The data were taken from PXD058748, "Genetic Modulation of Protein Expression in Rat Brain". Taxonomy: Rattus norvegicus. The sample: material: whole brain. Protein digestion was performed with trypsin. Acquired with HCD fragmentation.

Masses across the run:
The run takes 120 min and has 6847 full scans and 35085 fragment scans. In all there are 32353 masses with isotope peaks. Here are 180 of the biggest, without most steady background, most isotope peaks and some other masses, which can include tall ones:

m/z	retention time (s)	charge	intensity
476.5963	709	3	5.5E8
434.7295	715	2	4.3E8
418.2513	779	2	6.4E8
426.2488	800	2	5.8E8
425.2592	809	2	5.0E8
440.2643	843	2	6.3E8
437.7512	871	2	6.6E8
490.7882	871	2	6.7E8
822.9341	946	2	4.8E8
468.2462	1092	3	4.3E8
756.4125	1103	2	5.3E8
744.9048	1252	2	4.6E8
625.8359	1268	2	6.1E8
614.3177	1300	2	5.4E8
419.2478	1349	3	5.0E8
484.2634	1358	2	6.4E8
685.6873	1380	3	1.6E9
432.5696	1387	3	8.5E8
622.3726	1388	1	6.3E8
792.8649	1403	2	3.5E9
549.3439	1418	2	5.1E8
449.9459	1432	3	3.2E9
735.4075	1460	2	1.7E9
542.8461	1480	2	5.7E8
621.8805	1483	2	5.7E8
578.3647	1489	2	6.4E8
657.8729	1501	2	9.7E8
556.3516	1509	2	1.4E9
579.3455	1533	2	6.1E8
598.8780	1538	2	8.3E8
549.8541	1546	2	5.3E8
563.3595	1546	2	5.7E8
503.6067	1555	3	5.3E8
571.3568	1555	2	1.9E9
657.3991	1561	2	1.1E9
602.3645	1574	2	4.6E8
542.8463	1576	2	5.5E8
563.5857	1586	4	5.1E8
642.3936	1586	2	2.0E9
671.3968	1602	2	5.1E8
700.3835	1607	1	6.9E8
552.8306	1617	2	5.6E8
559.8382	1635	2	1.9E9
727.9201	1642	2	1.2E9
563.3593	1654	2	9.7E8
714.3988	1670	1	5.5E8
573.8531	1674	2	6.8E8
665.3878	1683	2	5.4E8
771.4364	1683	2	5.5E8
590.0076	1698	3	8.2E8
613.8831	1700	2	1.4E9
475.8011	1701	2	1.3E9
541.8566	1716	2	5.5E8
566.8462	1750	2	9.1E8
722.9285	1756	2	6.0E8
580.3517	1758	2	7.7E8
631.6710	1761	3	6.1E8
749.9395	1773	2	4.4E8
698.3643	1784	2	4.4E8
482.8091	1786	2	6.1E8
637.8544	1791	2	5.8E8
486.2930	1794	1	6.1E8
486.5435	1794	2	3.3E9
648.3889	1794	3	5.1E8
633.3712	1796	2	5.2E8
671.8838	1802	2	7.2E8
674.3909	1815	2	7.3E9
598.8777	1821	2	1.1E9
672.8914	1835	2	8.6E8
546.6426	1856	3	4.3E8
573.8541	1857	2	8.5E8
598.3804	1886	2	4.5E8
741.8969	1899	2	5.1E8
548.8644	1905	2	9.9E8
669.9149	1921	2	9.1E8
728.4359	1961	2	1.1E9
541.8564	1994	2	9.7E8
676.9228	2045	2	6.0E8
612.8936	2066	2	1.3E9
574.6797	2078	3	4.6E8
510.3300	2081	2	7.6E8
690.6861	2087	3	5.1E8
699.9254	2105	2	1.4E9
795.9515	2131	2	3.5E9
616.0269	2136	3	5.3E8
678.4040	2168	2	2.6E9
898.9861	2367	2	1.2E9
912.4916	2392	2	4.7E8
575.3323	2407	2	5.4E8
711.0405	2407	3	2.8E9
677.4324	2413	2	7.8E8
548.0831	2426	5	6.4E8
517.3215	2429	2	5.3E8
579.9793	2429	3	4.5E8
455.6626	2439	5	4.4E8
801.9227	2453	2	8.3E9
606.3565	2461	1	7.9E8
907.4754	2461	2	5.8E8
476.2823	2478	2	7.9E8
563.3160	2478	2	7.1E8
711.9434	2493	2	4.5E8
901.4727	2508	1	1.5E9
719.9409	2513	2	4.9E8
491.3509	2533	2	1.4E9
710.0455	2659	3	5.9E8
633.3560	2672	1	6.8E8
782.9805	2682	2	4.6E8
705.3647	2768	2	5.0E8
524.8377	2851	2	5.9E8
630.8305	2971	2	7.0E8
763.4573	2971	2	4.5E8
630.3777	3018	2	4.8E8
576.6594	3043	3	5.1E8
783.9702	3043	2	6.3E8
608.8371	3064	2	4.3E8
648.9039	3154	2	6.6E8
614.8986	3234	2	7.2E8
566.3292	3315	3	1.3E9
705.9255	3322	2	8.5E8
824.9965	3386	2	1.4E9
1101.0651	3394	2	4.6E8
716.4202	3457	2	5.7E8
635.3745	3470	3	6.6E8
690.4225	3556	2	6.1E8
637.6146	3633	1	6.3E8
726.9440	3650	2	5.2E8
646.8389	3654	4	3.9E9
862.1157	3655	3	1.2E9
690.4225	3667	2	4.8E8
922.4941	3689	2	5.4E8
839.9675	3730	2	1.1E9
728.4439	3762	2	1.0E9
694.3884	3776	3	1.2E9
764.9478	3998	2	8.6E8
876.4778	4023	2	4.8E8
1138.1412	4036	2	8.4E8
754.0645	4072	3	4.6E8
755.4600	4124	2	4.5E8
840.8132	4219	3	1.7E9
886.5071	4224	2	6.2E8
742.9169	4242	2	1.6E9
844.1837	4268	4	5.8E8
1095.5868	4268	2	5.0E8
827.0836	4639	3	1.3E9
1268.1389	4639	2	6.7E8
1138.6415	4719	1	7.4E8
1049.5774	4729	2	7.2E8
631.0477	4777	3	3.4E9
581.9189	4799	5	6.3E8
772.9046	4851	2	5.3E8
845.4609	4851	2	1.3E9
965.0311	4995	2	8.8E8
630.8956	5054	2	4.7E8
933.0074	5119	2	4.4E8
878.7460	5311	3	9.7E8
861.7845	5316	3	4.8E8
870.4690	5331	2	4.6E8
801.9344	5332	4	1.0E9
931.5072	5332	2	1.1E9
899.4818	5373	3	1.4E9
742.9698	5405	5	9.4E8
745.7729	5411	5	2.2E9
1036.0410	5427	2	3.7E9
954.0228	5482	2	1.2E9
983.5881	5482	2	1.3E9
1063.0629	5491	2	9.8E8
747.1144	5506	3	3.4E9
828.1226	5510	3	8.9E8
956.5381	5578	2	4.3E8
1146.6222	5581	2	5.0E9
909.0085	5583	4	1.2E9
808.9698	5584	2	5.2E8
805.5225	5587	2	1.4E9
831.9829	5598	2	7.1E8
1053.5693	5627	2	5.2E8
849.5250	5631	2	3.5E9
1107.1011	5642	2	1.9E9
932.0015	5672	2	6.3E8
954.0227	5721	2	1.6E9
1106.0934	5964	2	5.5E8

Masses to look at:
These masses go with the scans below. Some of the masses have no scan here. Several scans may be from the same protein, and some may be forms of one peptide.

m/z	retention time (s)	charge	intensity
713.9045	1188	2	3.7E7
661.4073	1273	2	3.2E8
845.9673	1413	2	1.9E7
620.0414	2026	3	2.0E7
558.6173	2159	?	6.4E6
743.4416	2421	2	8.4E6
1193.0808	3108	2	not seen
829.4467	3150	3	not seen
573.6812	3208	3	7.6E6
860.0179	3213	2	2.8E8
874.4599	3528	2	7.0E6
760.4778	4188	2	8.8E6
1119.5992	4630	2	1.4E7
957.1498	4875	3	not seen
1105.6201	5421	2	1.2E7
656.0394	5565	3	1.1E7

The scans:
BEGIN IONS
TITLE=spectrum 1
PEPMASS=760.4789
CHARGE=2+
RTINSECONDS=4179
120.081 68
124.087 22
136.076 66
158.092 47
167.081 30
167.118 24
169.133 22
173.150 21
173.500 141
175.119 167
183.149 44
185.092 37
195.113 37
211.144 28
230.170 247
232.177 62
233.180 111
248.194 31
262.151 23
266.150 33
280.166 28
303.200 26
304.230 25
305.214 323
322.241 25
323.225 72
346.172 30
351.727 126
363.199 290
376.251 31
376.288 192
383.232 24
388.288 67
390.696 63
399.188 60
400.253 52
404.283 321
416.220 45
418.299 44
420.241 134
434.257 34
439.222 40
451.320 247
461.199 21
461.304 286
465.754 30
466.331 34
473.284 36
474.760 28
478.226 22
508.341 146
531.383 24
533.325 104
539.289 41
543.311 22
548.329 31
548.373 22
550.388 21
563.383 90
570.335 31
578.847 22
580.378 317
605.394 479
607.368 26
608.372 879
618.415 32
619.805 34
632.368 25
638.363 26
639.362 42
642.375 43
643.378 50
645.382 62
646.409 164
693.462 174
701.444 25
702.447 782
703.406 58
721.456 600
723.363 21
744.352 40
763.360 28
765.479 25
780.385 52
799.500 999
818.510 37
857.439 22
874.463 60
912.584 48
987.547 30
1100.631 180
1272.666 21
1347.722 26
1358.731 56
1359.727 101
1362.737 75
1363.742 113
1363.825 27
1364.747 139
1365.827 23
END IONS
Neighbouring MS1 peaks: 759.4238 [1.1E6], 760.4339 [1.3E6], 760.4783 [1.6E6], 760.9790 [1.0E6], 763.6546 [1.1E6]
Assigned peaks: 451.320 [y1], 508.341 [y2], 605.394 [y3], 702.447 [y4], 351.727 [y4^2+], 799.500 [y5], 400.253 [y5^2+], 912.584 [y6], 404.283 [b1], 461.304 [b2], 608.372 [b3], 721.456 [b4], 818.510 [b5], 376.288 [a1], 580.378 [a3], 693.462 [a4], 167.118 [internal-PP-CO], 183.149 [internal-LP-CO], 195.113 [internal-PP], 211.144 [internal-LP], 120.081 [immonium F], 305.214 [cleaved tag]
Possible peptides:
  (+304.21)-VGFLPPPGK(+304.21) (confidence 0.99)
From: Acylamino-acid-releasing enzyme (Apeh, P13676)

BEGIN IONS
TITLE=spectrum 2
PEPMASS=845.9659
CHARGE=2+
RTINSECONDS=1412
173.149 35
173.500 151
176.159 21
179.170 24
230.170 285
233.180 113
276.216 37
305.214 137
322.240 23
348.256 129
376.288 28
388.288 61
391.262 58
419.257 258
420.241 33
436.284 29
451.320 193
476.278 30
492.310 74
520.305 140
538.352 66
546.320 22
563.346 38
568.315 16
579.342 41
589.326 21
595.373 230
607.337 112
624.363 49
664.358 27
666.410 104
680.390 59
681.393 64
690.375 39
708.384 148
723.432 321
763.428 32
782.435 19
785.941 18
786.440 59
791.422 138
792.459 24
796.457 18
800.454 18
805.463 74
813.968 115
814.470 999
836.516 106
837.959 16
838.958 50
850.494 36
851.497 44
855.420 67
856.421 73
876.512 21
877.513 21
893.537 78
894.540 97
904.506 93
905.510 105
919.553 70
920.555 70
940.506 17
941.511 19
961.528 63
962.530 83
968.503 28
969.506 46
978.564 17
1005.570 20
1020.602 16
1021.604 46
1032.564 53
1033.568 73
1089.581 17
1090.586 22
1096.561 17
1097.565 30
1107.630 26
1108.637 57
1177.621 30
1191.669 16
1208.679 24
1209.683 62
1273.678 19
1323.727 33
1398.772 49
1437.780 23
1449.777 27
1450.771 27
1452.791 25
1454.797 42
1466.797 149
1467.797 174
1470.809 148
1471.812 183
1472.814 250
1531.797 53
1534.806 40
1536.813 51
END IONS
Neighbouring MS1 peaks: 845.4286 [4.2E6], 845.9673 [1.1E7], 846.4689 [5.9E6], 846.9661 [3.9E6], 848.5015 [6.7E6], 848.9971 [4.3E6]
Assigned peaks: 451.320 [y1], 538.352 [y2], 595.373 [y3], 666.410 [y4], 723.432 [y5], 836.516 [y6], 419.257 [b1], 520.305 [b2], 607.337 [b3], 708.384 [b4], 855.420 [b5], 968.503 [b6], 1096.561 [b8], 919.553 [y7-CH4SO], 1020.602 [y8-CH4SO], 1107.630 [y9-CH4SO], 1208.679 [y10-CH4SO], 589.326 [b3-H2O], 690.375 [b4-H2O], 791.422 [b5-CH4SO], 904.506 [b6-CH4SO], 961.528 [b7-CH4SO], 1032.564 [b8-CH4SO], 1089.581 [b9-CH4SO], 391.262 [a1], 492.310 [a2], 579.342 [a3], 680.390 [a4], 940.506 [a6], 813.968 [precursor-CH4SO^2+], 305.214 [cleaved tag], 856.421 [b5 isotope], 905.510 [b6-CH4SO isotope], 920.555 [y7-CH4SO isotope], 941.511 [a6 isotope], 1090.586 [b9-CH4SO isotope]
Possible peptides:
  (+304.21)-NTSTM(+15.99)IGAGSK(+304.21) (confidence 0.99)
From: Serine/threonine-protein kinase PAK 1 (Pak1, P35465)

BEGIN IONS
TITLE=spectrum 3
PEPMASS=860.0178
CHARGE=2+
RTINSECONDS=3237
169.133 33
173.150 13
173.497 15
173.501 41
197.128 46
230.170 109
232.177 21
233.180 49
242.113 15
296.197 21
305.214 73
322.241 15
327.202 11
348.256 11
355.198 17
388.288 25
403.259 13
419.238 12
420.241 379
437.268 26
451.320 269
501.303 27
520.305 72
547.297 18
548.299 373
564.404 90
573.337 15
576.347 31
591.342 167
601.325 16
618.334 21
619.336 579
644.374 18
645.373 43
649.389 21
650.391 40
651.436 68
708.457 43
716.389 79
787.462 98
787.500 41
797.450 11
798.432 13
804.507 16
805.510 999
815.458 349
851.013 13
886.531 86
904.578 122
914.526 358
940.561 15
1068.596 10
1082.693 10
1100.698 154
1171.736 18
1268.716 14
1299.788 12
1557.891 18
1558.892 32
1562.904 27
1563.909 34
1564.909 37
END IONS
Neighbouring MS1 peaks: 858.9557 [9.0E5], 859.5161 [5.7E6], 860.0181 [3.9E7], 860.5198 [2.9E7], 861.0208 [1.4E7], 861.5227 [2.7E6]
Assigned peaks: 451.320 [y1], 564.404 [y2], 651.436 [y3], 708.457 [y4], 805.510 [y5], 403.259 [y5^2+], 904.578 [y6], 1100.698 [y8], 1171.736 [y9], 1299.788 [y10], 420.241 [b1], 548.299 [b2], 619.336 [b3], 716.389 [b4], 815.458 [b5], 914.526 [b6], 1068.596 [b8], 1268.716 [b10], 787.500 [y5-H2O], 1082.693 [y8-H2O], 601.325 [b3-H2O], 797.450 [b5-H2O], 798.432 [b5-NH3], 520.305 [a2], 591.342 [a3], 787.462 [a5], 886.531 [a6], 851.013 [precursor-H2O^2+], 169.133 [internal-PV-CO], 197.128 [internal-PV], 242.113 [internal-PGS], 296.197 [internal-PVV], 355.198 [internal-PGSL], 305.214 [cleaved tag]
Possible peptides:
  (+304.21)-DQAPVVPGSLK(+304.21) (confidence 0.99)
From: Microtubule-associated protein 6 (Map6, Q63560)

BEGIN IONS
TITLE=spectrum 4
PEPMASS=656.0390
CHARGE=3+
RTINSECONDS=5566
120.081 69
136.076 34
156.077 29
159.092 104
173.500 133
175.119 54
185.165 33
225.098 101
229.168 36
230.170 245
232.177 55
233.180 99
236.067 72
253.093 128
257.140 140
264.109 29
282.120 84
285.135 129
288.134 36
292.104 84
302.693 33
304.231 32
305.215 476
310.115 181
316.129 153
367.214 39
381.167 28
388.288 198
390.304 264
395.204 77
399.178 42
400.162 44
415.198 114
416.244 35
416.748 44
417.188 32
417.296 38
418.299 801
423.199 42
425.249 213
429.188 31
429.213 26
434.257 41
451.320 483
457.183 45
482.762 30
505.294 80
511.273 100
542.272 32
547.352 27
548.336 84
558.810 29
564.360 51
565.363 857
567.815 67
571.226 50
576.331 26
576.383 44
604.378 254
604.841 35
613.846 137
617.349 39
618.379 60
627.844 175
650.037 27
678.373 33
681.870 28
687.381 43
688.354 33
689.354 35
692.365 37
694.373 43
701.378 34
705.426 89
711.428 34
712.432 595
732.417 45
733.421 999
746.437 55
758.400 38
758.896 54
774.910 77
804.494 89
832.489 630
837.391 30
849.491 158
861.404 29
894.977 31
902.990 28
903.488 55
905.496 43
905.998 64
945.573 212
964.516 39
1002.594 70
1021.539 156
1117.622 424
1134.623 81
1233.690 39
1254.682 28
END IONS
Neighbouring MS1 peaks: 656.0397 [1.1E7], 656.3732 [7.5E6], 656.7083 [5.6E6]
Assigned peaks: 451.320 [y1], 565.363 [y2], 712.432 [y3], 849.491 [y4], 425.249 [y4^2+], 964.516 [y5], 482.762 [y5^2+], 1021.539 [y6], 511.273 [y6^2+], 1134.623 [y7], 567.815 [y7^2+], 1233.690 [y8], 617.349 [y8^2+], 681.870 [y9^2+], 774.910 [y10^2+], 418.299 [b1], 604.378 [b2], 733.421 [b3], 832.489 [b4], 945.573 [b5], 1002.594 [b6], 1117.622 [b7], 1254.682 [b8], 627.844 [b8^2+], 701.378 [b9^2+], 758.400 [b10^2+], 547.352 [y2-H2O], 548.336 [y2-NH3], 558.810 [y7-H2O^2+], 390.304 [a1], 576.383 [a2], 705.426 [a3], 804.494 [a4], 650.037 [precursor-H2O^3+], 225.098 [internal-DH-CO], 253.093 [internal-DH], 257.140 [internal-HF-CO], 285.135 [internal-HF], 288.134 [internal-WE-CO], 310.115 [internal-GDH], 316.129 [internal-WE], 399.178 [internal-HFN], 400.162 [internal-DHF], 415.198 [internal-WEV], 423.199 [internal-IGDH], 457.183 [internal-GDHF], 120.081 [immonium F], 159.092 [immonium W], 305.215 [cleaved tag], 758.896 [b10^2+ isotope]
Possible peptides:
  (+304.21)-IWEVIGDHFNK(+304.21) (confidence 0.99)
From: Brefeldin A-inhibited guanine nucleotide-exchange protein 1 (Arfgef1, D4A631)

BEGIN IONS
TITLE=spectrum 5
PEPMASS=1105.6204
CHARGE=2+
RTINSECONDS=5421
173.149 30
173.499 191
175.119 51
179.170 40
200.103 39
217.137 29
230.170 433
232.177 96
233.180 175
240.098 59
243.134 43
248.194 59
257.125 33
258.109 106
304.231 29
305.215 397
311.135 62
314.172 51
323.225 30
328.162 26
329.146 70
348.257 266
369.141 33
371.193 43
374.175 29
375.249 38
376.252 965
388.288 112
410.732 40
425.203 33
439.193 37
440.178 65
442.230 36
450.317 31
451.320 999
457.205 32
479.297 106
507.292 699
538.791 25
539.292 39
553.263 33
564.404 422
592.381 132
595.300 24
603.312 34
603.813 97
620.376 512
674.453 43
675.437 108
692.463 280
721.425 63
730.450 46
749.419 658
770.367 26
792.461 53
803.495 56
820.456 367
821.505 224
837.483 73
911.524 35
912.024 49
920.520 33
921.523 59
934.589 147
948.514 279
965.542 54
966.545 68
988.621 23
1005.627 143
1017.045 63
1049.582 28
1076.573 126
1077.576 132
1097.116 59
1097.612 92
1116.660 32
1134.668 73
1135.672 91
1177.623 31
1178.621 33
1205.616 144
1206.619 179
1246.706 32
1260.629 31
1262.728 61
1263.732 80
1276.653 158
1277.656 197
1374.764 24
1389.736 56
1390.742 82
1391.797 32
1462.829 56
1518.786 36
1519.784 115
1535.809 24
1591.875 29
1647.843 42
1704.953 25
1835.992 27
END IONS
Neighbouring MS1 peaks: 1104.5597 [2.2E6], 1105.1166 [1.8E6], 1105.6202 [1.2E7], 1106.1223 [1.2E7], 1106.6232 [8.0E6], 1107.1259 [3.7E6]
Assigned peaks: 451.320 [y1], 564.404 [y2], 692.463 [y3], 821.505 [y4], 934.589 [y5], 1005.627 [y6], 1134.668 [y7], 1262.728 [y8], 376.252 [b1], 507.292 [b2], 620.376 [b3], 749.419 [b4], 820.456 [b5], 948.514 [b6], 1076.573 [b7], 1205.616 [b8], 1276.653 [b9], 1389.736 [b10], 1518.786 [b11], 674.453 [y3-H2O], 675.437 [y3-NH3], 803.495 [y4-H2O], 1116.660 [y7-H2O], 348.257 [a1], 479.297 [a2], 592.381 [a3], 721.425 [a4], 792.461 [a5], 920.520 [a6], 1177.623 [a8], 1097.116 [precursor-NH3^2+], 200.103 [internal-AQ], 240.098 [internal-QE-H2O], 243.134 [internal-LE], 257.125 [internal-QQ], 258.109 [internal-QE], 311.135 [internal-EAQ-H2O], 314.172 [internal-LEA], 328.162 [internal-AQQ], 329.146 [internal-EAQ], 371.193 [internal-LEQ], 374.175 [internal-MLE], 442.230 [internal-LEAQ], 457.205 [internal-EAQQ], 305.215 [cleaved tag], 1077.576 [b7 isotope], 1097.612 [precursor-NH3^2+ isotope], 1135.672 [y7 isotope], 1178.621 [a8 isotope], 1206.619 [b8 isotope], 1263.732 [y8 isotope], 1277.656 [b9 isotope], 1390.742 [b10 isotope]
Possible peptides:
  (+304.21)-AMLEAQQEALEQLK(+304.21) (confidence 0.99)
From: Large ribosomal subunit protein mL40 (Mrpl40, P83565)

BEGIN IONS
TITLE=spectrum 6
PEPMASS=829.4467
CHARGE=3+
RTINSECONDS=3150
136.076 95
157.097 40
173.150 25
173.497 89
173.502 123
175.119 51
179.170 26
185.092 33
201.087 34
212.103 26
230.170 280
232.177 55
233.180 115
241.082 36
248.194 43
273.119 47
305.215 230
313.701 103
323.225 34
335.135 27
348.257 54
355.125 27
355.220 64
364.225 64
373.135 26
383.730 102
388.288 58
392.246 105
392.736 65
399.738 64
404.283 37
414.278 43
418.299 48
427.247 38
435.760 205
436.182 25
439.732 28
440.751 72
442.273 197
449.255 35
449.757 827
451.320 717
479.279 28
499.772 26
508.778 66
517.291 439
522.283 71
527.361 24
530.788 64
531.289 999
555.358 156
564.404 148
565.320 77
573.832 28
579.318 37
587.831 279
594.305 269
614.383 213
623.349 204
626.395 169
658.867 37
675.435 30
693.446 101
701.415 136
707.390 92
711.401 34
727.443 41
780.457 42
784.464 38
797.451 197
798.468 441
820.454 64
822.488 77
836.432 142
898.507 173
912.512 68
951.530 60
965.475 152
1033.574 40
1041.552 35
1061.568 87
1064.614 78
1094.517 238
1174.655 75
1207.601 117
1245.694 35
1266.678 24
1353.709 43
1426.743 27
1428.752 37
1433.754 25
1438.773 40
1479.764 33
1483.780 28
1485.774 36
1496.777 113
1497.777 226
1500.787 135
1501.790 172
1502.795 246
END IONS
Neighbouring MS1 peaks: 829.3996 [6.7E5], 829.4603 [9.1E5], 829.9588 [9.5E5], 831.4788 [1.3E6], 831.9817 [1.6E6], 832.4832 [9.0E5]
Assigned peaks: 451.320 [y1], 614.383 [y2], 701.415 [y3], 798.468 [y4], 399.738 [y4^2+], 912.512 [y5], 1041.552 [y6], 442.273 [b1], 555.358 [b2], 626.395 [b3], 313.701 [b3^2+], 727.443 [b4], 364.225 [b4^2+], 784.464 [b5], 392.736 [b5^2+], 898.507 [b6], 449.757 [b6^2+], 1061.568 [b7], 531.289 [b7^2+], 1174.655 [b8], 587.831 [b8^2+], 1245.694 [b9], 623.349 [b9^2+], 658.867 [b10^2+], 780.457 [y4-H2O], 355.220 [b4-H2O^2+], 383.730 [b5-H2O^2+], 440.751 [b6-H2O^2+], 522.283 [b7-H2O^2+], 579.318 [b8-NH3^2+], 1428.752 [b11-NH3], 414.278 [a1], 527.361 [a2], 1033.574 [a7], 157.097 [internal-PS-CO], 185.092 [internal-PS], 201.087 [internal-AE], 212.103 [internal-NP], 273.119 [internal-TGN], 335.135 [internal-GNY], 355.125 [internal-EEN-H2O], 373.135 [internal-EEN], 436.182 [internal-TGNY], 136.076 [immonium Y], 305.215 [cleaved tag]
Possible peptides:
  (+304.21)-HLATGNYLAAEENPSYK(+304.21) (confidence 0.99)
From: Inositol 1,4,5-trisphosphate-gated calcium channel ITPR3 (Itpr3, Q63269)
Looks chimeric with: (+304.21)-SSDLEEELK(+304.21) (2+, m/z 829.46): 479.279 [b2], 564.404 [y2], 594.305 [b3], 693.446 [y3], 707.390 [b4], 822.488 [y4], 836.432 [b5], 951.530 [y5], 965.475 [b6], 1064.614 [y6], 1094.517 [b7], 1207.601 [b8], 1266.678 [y8]

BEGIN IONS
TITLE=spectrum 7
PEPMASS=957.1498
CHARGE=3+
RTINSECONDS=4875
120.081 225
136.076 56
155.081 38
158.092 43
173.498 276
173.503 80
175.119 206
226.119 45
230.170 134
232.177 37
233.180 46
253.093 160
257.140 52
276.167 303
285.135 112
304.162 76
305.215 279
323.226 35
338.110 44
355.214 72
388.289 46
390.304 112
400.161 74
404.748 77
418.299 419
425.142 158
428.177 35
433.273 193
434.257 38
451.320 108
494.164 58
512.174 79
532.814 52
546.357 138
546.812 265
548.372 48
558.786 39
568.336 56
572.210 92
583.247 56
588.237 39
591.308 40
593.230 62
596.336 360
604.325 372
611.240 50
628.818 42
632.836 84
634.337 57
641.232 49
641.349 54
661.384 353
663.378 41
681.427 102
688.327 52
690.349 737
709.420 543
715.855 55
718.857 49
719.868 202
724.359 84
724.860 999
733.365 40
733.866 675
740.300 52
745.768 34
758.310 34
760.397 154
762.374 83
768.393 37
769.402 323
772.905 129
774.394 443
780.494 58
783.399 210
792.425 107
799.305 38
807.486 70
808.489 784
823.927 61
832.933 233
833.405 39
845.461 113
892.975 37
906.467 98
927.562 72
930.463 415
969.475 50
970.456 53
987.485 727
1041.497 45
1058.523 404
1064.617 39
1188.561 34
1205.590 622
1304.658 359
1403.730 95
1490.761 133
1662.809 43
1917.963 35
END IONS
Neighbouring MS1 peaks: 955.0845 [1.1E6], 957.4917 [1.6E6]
Assigned peaks: 175.119 [y1], 276.167 [y2], 591.308 [y5], 762.374 [y7], 833.405 [y8], 930.463 [y9], 987.485 [y10], 1058.523 [y11], 1205.590 [y12], 1304.658 [y13], 1403.730 [y14], 1490.761 [y15], 1662.809 [y17], 433.273 [b1], 596.336 [b2], 709.420 [b3], 808.489 [b4], 546.812 [b6^2+], 604.325 [b7^2+], 632.836 [b8^2+], 690.349 [b9^2+], 733.866 [b10^2+], 783.399 [b11^2+], 832.933 [b12^2+], 906.467 [b13^2+], 158.092 [y1-NH3], 688.327 [y6-NH3], 969.475 [y10-H2O], 970.456 [y10-NH3], 1041.497 [y11-NH3], 1188.561 [y12-NH3], 724.860 [b10-H2O^2+], 774.394 [b11-H2O^2+], 823.927 [b12-H2O^2+], 568.336 [a2], 681.427 [a3], 780.494 [a4], 155.081 [internal-GP], 226.119 [internal-AGP], 253.093 [internal-HD], 257.140 [internal-FH-CO], 285.135 [internal-FH], 400.161 [internal-FHD], 425.142 [internal-HDGD], 120.081 [immonium F], 136.076 [immonium Y], 305.215 [cleaved tag]
Possible peptides:
  (+304.21)-QYLVFHDGDSVVFAGPAGNSVETR (confidence 0.99)
From: Acylamino-acid-releasing enzyme (Apeh, P13676)

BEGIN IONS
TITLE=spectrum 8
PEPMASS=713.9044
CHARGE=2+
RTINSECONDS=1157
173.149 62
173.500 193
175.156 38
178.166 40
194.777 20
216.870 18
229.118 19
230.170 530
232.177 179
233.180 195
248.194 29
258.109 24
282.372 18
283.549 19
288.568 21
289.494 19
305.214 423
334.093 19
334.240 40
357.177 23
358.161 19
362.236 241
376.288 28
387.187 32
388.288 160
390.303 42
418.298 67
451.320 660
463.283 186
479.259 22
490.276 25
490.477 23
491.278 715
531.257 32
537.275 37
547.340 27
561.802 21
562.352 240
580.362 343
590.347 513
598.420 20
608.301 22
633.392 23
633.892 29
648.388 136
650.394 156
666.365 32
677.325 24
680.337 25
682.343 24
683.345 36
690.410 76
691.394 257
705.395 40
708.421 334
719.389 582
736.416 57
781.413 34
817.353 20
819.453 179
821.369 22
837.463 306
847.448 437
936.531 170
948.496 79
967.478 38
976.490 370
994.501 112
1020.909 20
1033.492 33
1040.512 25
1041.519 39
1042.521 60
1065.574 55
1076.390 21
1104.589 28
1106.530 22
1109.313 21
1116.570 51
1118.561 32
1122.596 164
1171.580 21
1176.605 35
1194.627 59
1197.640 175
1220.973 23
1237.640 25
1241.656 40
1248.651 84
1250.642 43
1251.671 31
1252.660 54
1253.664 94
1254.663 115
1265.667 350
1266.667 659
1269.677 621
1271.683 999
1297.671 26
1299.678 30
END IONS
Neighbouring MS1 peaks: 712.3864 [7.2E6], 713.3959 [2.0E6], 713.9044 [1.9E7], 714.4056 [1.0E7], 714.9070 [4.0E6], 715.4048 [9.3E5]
Assigned peaks: 451.320 [y1], 580.362 [y2], 708.421 [y3], 837.463 [y4], 936.531 [y5], 1065.574 [y6], 362.236 [b1], 491.278 [b2], 590.347 [b3], 719.389 [b4], 847.448 [b5], 976.490 [b6], 690.410 [y3-H2O], 691.394 [y3-NH3], 819.453 [y4-H2O], 334.240 [a1], 463.283 [a2], 562.352 [a3], 948.496 [a6], 705.395 [precursor-NH3^2+], 229.118 [internal-EV], 258.109 [internal-EQ], 357.177 [internal-VEQ], 358.161 [internal-EVE], 305.214 [cleaved tag]
Possible peptides:
  (+304.21)-GEVEQEK(+304.21) (confidence 0.99)
From: Isoform XA of Plasma membrane calcium-transporting ATPase 4 (Atp2b4, Q64542-2) (or a close relative)

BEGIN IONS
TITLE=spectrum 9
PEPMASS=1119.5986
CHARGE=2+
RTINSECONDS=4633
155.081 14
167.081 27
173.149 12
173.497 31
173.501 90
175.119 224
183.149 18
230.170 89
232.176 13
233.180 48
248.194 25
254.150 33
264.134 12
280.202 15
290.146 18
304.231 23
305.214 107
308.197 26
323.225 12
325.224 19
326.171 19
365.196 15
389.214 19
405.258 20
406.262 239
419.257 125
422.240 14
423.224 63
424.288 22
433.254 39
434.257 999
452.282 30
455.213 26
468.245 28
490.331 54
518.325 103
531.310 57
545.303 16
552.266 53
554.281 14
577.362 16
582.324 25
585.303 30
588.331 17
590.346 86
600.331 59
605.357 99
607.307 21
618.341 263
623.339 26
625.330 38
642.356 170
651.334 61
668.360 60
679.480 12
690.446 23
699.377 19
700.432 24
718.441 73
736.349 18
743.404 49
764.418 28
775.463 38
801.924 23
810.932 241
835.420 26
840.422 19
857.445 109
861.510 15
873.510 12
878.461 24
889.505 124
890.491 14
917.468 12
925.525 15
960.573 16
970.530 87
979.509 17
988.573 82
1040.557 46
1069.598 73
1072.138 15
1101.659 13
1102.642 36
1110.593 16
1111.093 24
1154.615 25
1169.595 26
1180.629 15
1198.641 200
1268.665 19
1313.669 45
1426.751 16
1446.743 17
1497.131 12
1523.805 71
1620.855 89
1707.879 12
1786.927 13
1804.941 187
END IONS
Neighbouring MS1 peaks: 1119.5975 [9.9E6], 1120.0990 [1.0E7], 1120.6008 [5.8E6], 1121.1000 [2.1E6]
Assigned peaks: 175.119 [y1], 290.146 [y2], 389.214 [y3], 545.303 [y5], 642.356 [y6], 743.404 [y7], 857.445 [y8], 970.530 [y9], 1069.598 [y10], 1198.641 [y11], 1313.669 [y12], 1426.751 [y13], 1523.805 [y14], 1620.855 [y15], 810.932 [y15^2+], 1707.879 [y16], 1804.941 [y17], 434.257 [b1], 531.310 [b2], 618.341 [b3], 925.525 [b6], 1040.557 [b7], 1169.595 [b8], 1268.665 [b9], 625.330 [y6-NH3], 840.422 [y8-NH3], 1180.629 [y11-H2O], 801.924 [y15-H2O^2+], 1786.927 [y17-H2O], 600.331 [b3-H2O], 406.262 [a1], 590.346 [a3], 1110.593 [precursor-H2O^2+], 1111.093 [precursor-NH3^2+], 155.081 [internal-PG], 254.150 [internal-PGV], 308.197 [internal-PPI], 326.171 [internal-PID], 423.224 [internal-PPID], 455.213 [internal-PIDE], 468.245 [internal-PGVVD], 552.266 [internal-PPIDE], 554.281 [internal-PIDEV], 607.307 [internal-PSPPID], 651.334 [internal-PPIDEV], 305.214 [cleaved tag]
Possible peptides:
  (+304.21)-EPSPPIDEVINTPGVVDR (confidence 0.99)
From: a variant or close relative of Importin subunit alpha-5 (Kpna1, P83953)

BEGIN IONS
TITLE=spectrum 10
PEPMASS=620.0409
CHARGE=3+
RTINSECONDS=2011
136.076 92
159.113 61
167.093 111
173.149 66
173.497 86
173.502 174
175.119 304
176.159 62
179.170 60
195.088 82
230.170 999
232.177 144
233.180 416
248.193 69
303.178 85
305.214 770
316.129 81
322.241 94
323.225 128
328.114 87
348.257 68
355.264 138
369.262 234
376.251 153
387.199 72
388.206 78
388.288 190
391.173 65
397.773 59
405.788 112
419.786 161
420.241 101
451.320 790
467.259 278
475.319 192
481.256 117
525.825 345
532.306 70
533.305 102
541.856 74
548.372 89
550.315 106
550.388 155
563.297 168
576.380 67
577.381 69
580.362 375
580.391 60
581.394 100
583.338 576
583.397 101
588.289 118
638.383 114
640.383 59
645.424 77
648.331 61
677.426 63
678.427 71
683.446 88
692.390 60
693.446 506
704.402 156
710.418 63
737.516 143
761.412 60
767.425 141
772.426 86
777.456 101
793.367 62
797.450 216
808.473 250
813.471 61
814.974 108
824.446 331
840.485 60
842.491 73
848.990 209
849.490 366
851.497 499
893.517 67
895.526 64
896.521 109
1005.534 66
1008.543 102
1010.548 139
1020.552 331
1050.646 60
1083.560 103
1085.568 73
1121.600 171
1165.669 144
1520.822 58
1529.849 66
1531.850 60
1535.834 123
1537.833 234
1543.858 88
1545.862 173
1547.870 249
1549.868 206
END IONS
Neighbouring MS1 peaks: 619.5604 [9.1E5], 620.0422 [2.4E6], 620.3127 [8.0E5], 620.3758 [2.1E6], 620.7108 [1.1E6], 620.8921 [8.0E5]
Assigned peaks: 451.320 [y1], 580.362 [y2], 693.446 [y3], 808.473 [y4], 1020.552 [y6], 1121.600 [y7], 737.516 [b1], 369.262 [b1^2+], 419.786 [b2^2+], 1050.646 [b4], 525.825 [b4^2+], 1165.669 [b5], 583.338 [b5^2+], 704.402 [b7^2+], 328.114 [internal-PDD], 305.214 [cleaved tag]
Possible peptides:
  (+304.21)-K(+304.21)TPDDIEK(+304.21) (confidence 0.99)
From: Ubiquitin carboxyl-terminal hydrolase 10 (Usp10, Q3KR59)

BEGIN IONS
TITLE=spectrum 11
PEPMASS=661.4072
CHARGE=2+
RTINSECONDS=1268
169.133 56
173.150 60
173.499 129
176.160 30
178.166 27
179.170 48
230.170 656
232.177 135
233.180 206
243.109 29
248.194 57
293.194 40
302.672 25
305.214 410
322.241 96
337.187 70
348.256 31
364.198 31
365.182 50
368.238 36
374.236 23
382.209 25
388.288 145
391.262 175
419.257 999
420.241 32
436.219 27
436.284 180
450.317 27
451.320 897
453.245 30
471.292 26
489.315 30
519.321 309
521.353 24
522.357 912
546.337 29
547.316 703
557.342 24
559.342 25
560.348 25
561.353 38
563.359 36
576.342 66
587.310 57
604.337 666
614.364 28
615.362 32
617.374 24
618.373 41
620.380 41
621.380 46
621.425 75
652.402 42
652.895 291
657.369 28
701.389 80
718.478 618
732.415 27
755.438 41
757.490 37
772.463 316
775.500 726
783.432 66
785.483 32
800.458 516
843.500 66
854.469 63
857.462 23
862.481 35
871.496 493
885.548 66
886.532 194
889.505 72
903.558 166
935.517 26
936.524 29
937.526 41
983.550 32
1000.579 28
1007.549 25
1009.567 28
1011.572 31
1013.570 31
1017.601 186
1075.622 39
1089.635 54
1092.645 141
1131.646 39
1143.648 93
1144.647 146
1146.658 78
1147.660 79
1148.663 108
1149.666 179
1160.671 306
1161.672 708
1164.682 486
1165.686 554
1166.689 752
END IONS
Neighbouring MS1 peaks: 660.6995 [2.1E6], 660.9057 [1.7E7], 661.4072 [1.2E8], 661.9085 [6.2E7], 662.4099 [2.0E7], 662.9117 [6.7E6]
Assigned peaks: 451.320 [y1], 522.357 [y2], 621.425 [y3], 718.478 [y4], 775.500 [y5], 903.558 [y6], 419.257 [b1], 547.316 [b2], 604.337 [b3], 701.389 [b4], 800.458 [b5], 871.496 [b6], 886.532 [y6-NH3], 587.310 [b3-NH3], 783.432 [b5-NH3], 854.469 [b6-NH3], 391.262 [a1], 519.321 [a2], 576.342 [a3], 772.463 [a5], 843.500 [a6], 652.402 [precursor-H2O^2+], 652.895 [precursor-NH3^2+], 382.209 [internal-QGPV], 305.214 [cleaved tag]
Possible peptides:
  (+304.21)-NQGPVAK(+304.21) (confidence 0.99)
From: Microtubule-associated protein 6 (Map6, Q63560)

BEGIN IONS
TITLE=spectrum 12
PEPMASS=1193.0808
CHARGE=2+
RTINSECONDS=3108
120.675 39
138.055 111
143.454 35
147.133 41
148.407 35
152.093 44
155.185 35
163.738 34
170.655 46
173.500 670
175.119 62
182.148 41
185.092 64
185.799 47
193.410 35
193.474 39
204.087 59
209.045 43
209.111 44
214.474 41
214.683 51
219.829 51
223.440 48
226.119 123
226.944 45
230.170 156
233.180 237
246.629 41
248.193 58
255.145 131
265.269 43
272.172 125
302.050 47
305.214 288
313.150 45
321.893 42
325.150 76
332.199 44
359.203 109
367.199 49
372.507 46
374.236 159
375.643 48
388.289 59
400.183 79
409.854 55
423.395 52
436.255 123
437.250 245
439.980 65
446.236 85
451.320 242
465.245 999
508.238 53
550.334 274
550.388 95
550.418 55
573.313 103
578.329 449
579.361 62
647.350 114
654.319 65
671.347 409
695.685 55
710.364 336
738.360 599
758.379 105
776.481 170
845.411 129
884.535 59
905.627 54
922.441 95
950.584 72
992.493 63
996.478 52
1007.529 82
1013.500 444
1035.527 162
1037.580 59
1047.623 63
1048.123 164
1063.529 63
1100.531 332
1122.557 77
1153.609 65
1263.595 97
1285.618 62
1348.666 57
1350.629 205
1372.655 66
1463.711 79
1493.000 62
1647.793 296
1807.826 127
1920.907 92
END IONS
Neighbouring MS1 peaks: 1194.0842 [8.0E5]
Assigned peaks: 175.119 [y1], 272.172 [y2], 359.203 [y3], 446.236 [y4], 671.347 [y6], 758.379 [y7], 845.411 [y8], 1013.500 [y10], 1100.531 [y11], 1263.595 [y12], 1350.629 [y13], 1463.711 [y14], 1647.793 [y16], 1807.826 [y17], 1920.907 [y18], 465.245 [b1], 578.329 [b2], 738.360 [b3], 922.441 [b5], 1035.527 [b6], 1122.557 [b7], 1285.618 [b8], 1372.655 [b9], 255.145 [y2-NH3], 654.319 [y6-NH3], 996.478 [y10-NH3], 437.250 [a1], 550.334 [a2], 710.364 [a3], 1007.529 [a6], 185.092 [internal-PS], 226.119 [internal-PQ], 313.150 [internal-SPQ], 400.183 [internal-SSPQ], 305.214 [cleaved tag]
Possible peptides:
  (+304.21)-C(+57.02)IC(+57.02)PSLSYSPASSPQSSPR (confidence 0.99)
From: Calcium/calmodulin-dependent protein kinase kinase 2 (Camkk2, O88831)

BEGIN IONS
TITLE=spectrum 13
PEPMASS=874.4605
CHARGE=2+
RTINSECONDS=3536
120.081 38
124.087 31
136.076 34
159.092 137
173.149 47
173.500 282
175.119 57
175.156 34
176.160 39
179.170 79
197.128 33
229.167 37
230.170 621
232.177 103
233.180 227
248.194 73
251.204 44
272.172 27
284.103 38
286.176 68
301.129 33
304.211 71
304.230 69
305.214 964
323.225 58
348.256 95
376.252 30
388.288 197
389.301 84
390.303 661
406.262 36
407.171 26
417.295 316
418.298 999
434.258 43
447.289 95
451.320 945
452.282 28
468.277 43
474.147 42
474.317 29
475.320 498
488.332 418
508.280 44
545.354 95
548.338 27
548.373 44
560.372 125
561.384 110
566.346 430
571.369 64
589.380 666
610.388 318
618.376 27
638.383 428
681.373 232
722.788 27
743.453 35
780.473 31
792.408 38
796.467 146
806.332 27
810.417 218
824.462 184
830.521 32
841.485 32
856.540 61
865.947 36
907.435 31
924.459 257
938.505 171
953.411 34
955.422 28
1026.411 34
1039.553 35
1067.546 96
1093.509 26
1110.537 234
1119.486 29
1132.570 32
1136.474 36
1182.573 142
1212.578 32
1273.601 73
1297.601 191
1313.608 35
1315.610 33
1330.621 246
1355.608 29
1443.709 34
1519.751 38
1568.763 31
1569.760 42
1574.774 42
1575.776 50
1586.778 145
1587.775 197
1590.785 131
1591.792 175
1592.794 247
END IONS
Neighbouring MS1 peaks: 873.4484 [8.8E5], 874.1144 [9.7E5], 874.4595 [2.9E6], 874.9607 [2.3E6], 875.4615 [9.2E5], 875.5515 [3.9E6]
Assigned peaks: 451.320 [y1], 566.346 [y2], 681.373 [y3], 810.417 [y4], 924.459 [y5], 1110.537 [y6], 1273.601 [y7], 1330.621 [y8], 418.298 [b1], 475.320 [b2], 638.383 [b3], 824.462 [b4], 938.505 [b5], 1067.546 [b6], 1182.573 [b7], 1297.601 [b8], 548.338 [y2-H2O], 792.408 [y4-H2O], 907.435 [y5-NH3], 1093.509 [y6-NH3], 390.303 [a1], 610.388 [a3], 796.467 [a4], 1039.553 [a6], 865.947 [precursor-NH3^2+], 301.129 [internal-WN], 407.171 [internal-GYW], 474.147 [internal-NEDD], 136.076 [immonium Y], 159.092 [immonium W], 305.214 [cleaved tag]
Possible peptides:
  (+304.21)-IGYWNEDDK(+304.21) (confidence 0.99)
From: Glutamate receptor 1 (Gria1, P19490)

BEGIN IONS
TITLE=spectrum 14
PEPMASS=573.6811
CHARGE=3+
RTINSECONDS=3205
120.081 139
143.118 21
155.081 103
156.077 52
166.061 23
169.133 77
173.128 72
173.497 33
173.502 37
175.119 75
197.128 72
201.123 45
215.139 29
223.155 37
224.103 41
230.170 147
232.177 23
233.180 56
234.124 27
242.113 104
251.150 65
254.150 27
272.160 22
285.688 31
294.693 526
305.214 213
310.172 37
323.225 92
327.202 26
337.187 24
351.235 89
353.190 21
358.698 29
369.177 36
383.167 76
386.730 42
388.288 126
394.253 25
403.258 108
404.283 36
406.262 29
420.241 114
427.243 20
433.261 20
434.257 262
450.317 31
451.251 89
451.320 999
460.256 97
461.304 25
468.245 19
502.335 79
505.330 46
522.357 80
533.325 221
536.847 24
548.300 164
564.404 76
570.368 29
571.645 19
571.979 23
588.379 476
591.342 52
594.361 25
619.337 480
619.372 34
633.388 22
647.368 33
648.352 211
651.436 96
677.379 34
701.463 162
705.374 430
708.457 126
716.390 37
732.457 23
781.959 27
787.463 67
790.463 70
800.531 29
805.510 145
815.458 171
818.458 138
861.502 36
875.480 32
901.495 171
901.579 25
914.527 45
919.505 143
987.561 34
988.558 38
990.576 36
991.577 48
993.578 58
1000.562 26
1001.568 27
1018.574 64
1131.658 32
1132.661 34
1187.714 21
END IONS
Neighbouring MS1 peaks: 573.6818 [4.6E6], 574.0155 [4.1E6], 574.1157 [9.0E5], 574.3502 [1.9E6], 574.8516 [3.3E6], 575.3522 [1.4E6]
Same neutral mass as scan 3, at another charge. Shared peaks include that scan's b5, b6, y1, y2, y3, y4, y5 and y5^2+.
Assigned peaks: 451.320 [y1], 564.404 [y2], 651.436 [y3], 708.457 [y4], 805.510 [y5], 403.258 [y5^2+], 420.241 [b1], 548.300 [b2], 619.337 [b3], 716.390 [b4], 815.458 [b5], 914.527 [b6], 394.253 [y5-H2O^2+], 591.342 [a3], 787.463 [a5], 224.103 [internal-PGS-H2O], 242.113 [internal-PGS], 254.150 [internal-VPG], 305.214 [cleaved tag]
Possible peptides:
  (+304.21)-DQAPVVPGSLK(+304.21) (confidence 0.99)
From: Microtubule-associated protein 6 (Map6, Q63560)

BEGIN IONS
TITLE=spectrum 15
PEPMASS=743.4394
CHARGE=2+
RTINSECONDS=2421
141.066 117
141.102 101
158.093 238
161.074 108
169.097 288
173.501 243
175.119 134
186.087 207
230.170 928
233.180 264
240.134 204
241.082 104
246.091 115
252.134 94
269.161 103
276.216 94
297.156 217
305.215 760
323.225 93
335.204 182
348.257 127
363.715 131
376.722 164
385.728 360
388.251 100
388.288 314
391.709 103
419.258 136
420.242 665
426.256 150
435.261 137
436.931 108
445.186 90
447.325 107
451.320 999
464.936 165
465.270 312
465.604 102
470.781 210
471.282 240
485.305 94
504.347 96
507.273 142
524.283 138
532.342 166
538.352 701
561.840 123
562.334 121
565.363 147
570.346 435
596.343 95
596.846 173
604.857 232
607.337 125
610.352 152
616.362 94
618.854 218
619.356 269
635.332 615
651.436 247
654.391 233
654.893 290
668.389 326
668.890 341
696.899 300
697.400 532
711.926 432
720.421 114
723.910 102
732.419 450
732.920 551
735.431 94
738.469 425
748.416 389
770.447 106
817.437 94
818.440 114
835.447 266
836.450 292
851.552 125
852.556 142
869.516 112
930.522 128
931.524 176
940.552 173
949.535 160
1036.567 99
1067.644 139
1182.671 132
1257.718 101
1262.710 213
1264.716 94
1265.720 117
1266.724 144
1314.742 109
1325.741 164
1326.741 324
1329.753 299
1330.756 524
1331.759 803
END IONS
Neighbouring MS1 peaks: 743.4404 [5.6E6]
Assigned peaks: 451.320 [y1], 538.352 [y2], 651.436 [y3], 738.469 [y4], 851.552 [y5], 419.258 [b1], 635.332 [b3], 748.416 [b4], 835.447 [b5], 817.437 [b5-H2O], 930.522 [b6-H2O], 607.337 [a3], 720.421 [a4], 305.215 [cleaved tag]
Possible peptides:
  (+304.21)-NSELSISK(+304.21) (confidence 0.99)
From: Low affinity immunoglobulin gamma Fc region receptor III-A (Fcgr3a, Q6XPU4)

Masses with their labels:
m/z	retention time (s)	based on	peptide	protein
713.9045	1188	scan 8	(+304.21)-GEVEQEK(+304.21)	Atp2b4 (or a close relative)
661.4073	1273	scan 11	(+304.21)-NQGPVAK(+304.21)	Map6
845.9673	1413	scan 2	(+304.21)-NTSTM(+15.99)IGAGSK(+304.21)	Pak1
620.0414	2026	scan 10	(+304.21)-K(+304.21)TPDDIEK(+304.21)	Usp10
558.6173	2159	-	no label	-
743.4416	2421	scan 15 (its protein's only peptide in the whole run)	(+304.21)-NSELSISK(+304.21)	Fcgr3a (rests on one peptide)
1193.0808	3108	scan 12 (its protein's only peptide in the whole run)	(+304.21)-C(+57.02)IC(+57.02)PSLSYSPASSPQSSPR	Camkk2 (rests on one peptide)
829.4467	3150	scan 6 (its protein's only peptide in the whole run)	(+304.21)-HLATGNYLAAEENPSYK(+304.21)	Itpr3 (rests on one peptide)
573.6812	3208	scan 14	(+304.21)-DQAPVVPGSLK(+304.21)	Map6
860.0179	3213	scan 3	(+304.21)-DQAPVVPGSLK(+304.21)	Map6
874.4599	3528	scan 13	(+304.21)-IGYWNEDDK(+304.21)	Gria1
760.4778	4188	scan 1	(+304.21)-VGFLPPPGK(+304.21)	Apeh
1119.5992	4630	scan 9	(+304.21)-EPSPPIDEVINTPGVVDR	a variant or close relative of Kpna1
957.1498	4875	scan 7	(+304.21)-QYLVFHDGDSVVFAGPAGNSVETR	Apeh
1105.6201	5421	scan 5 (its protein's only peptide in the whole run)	(+304.21)-AMLEAQQEALEQLK(+304.21)	Mrpl40 (rests on one peptide)
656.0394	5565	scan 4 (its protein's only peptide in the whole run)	(+304.21)-IWEVIGDHFNK(+304.21)	Arfgef1 (rests on one peptide)

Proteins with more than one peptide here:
- Scans 1 and 7: 2 peptides of Acylamino-acid-releasing enzyme (Apeh, P13676). These scans cover residues 66-89 and 435-443 of its 732 residues.
- Scans 3, 11 and 14: 2 peptides of Microtubule-associated protein 6 (Map6, Q63560). These scans cover residues 624-630 and 668-678 of its 952 residues.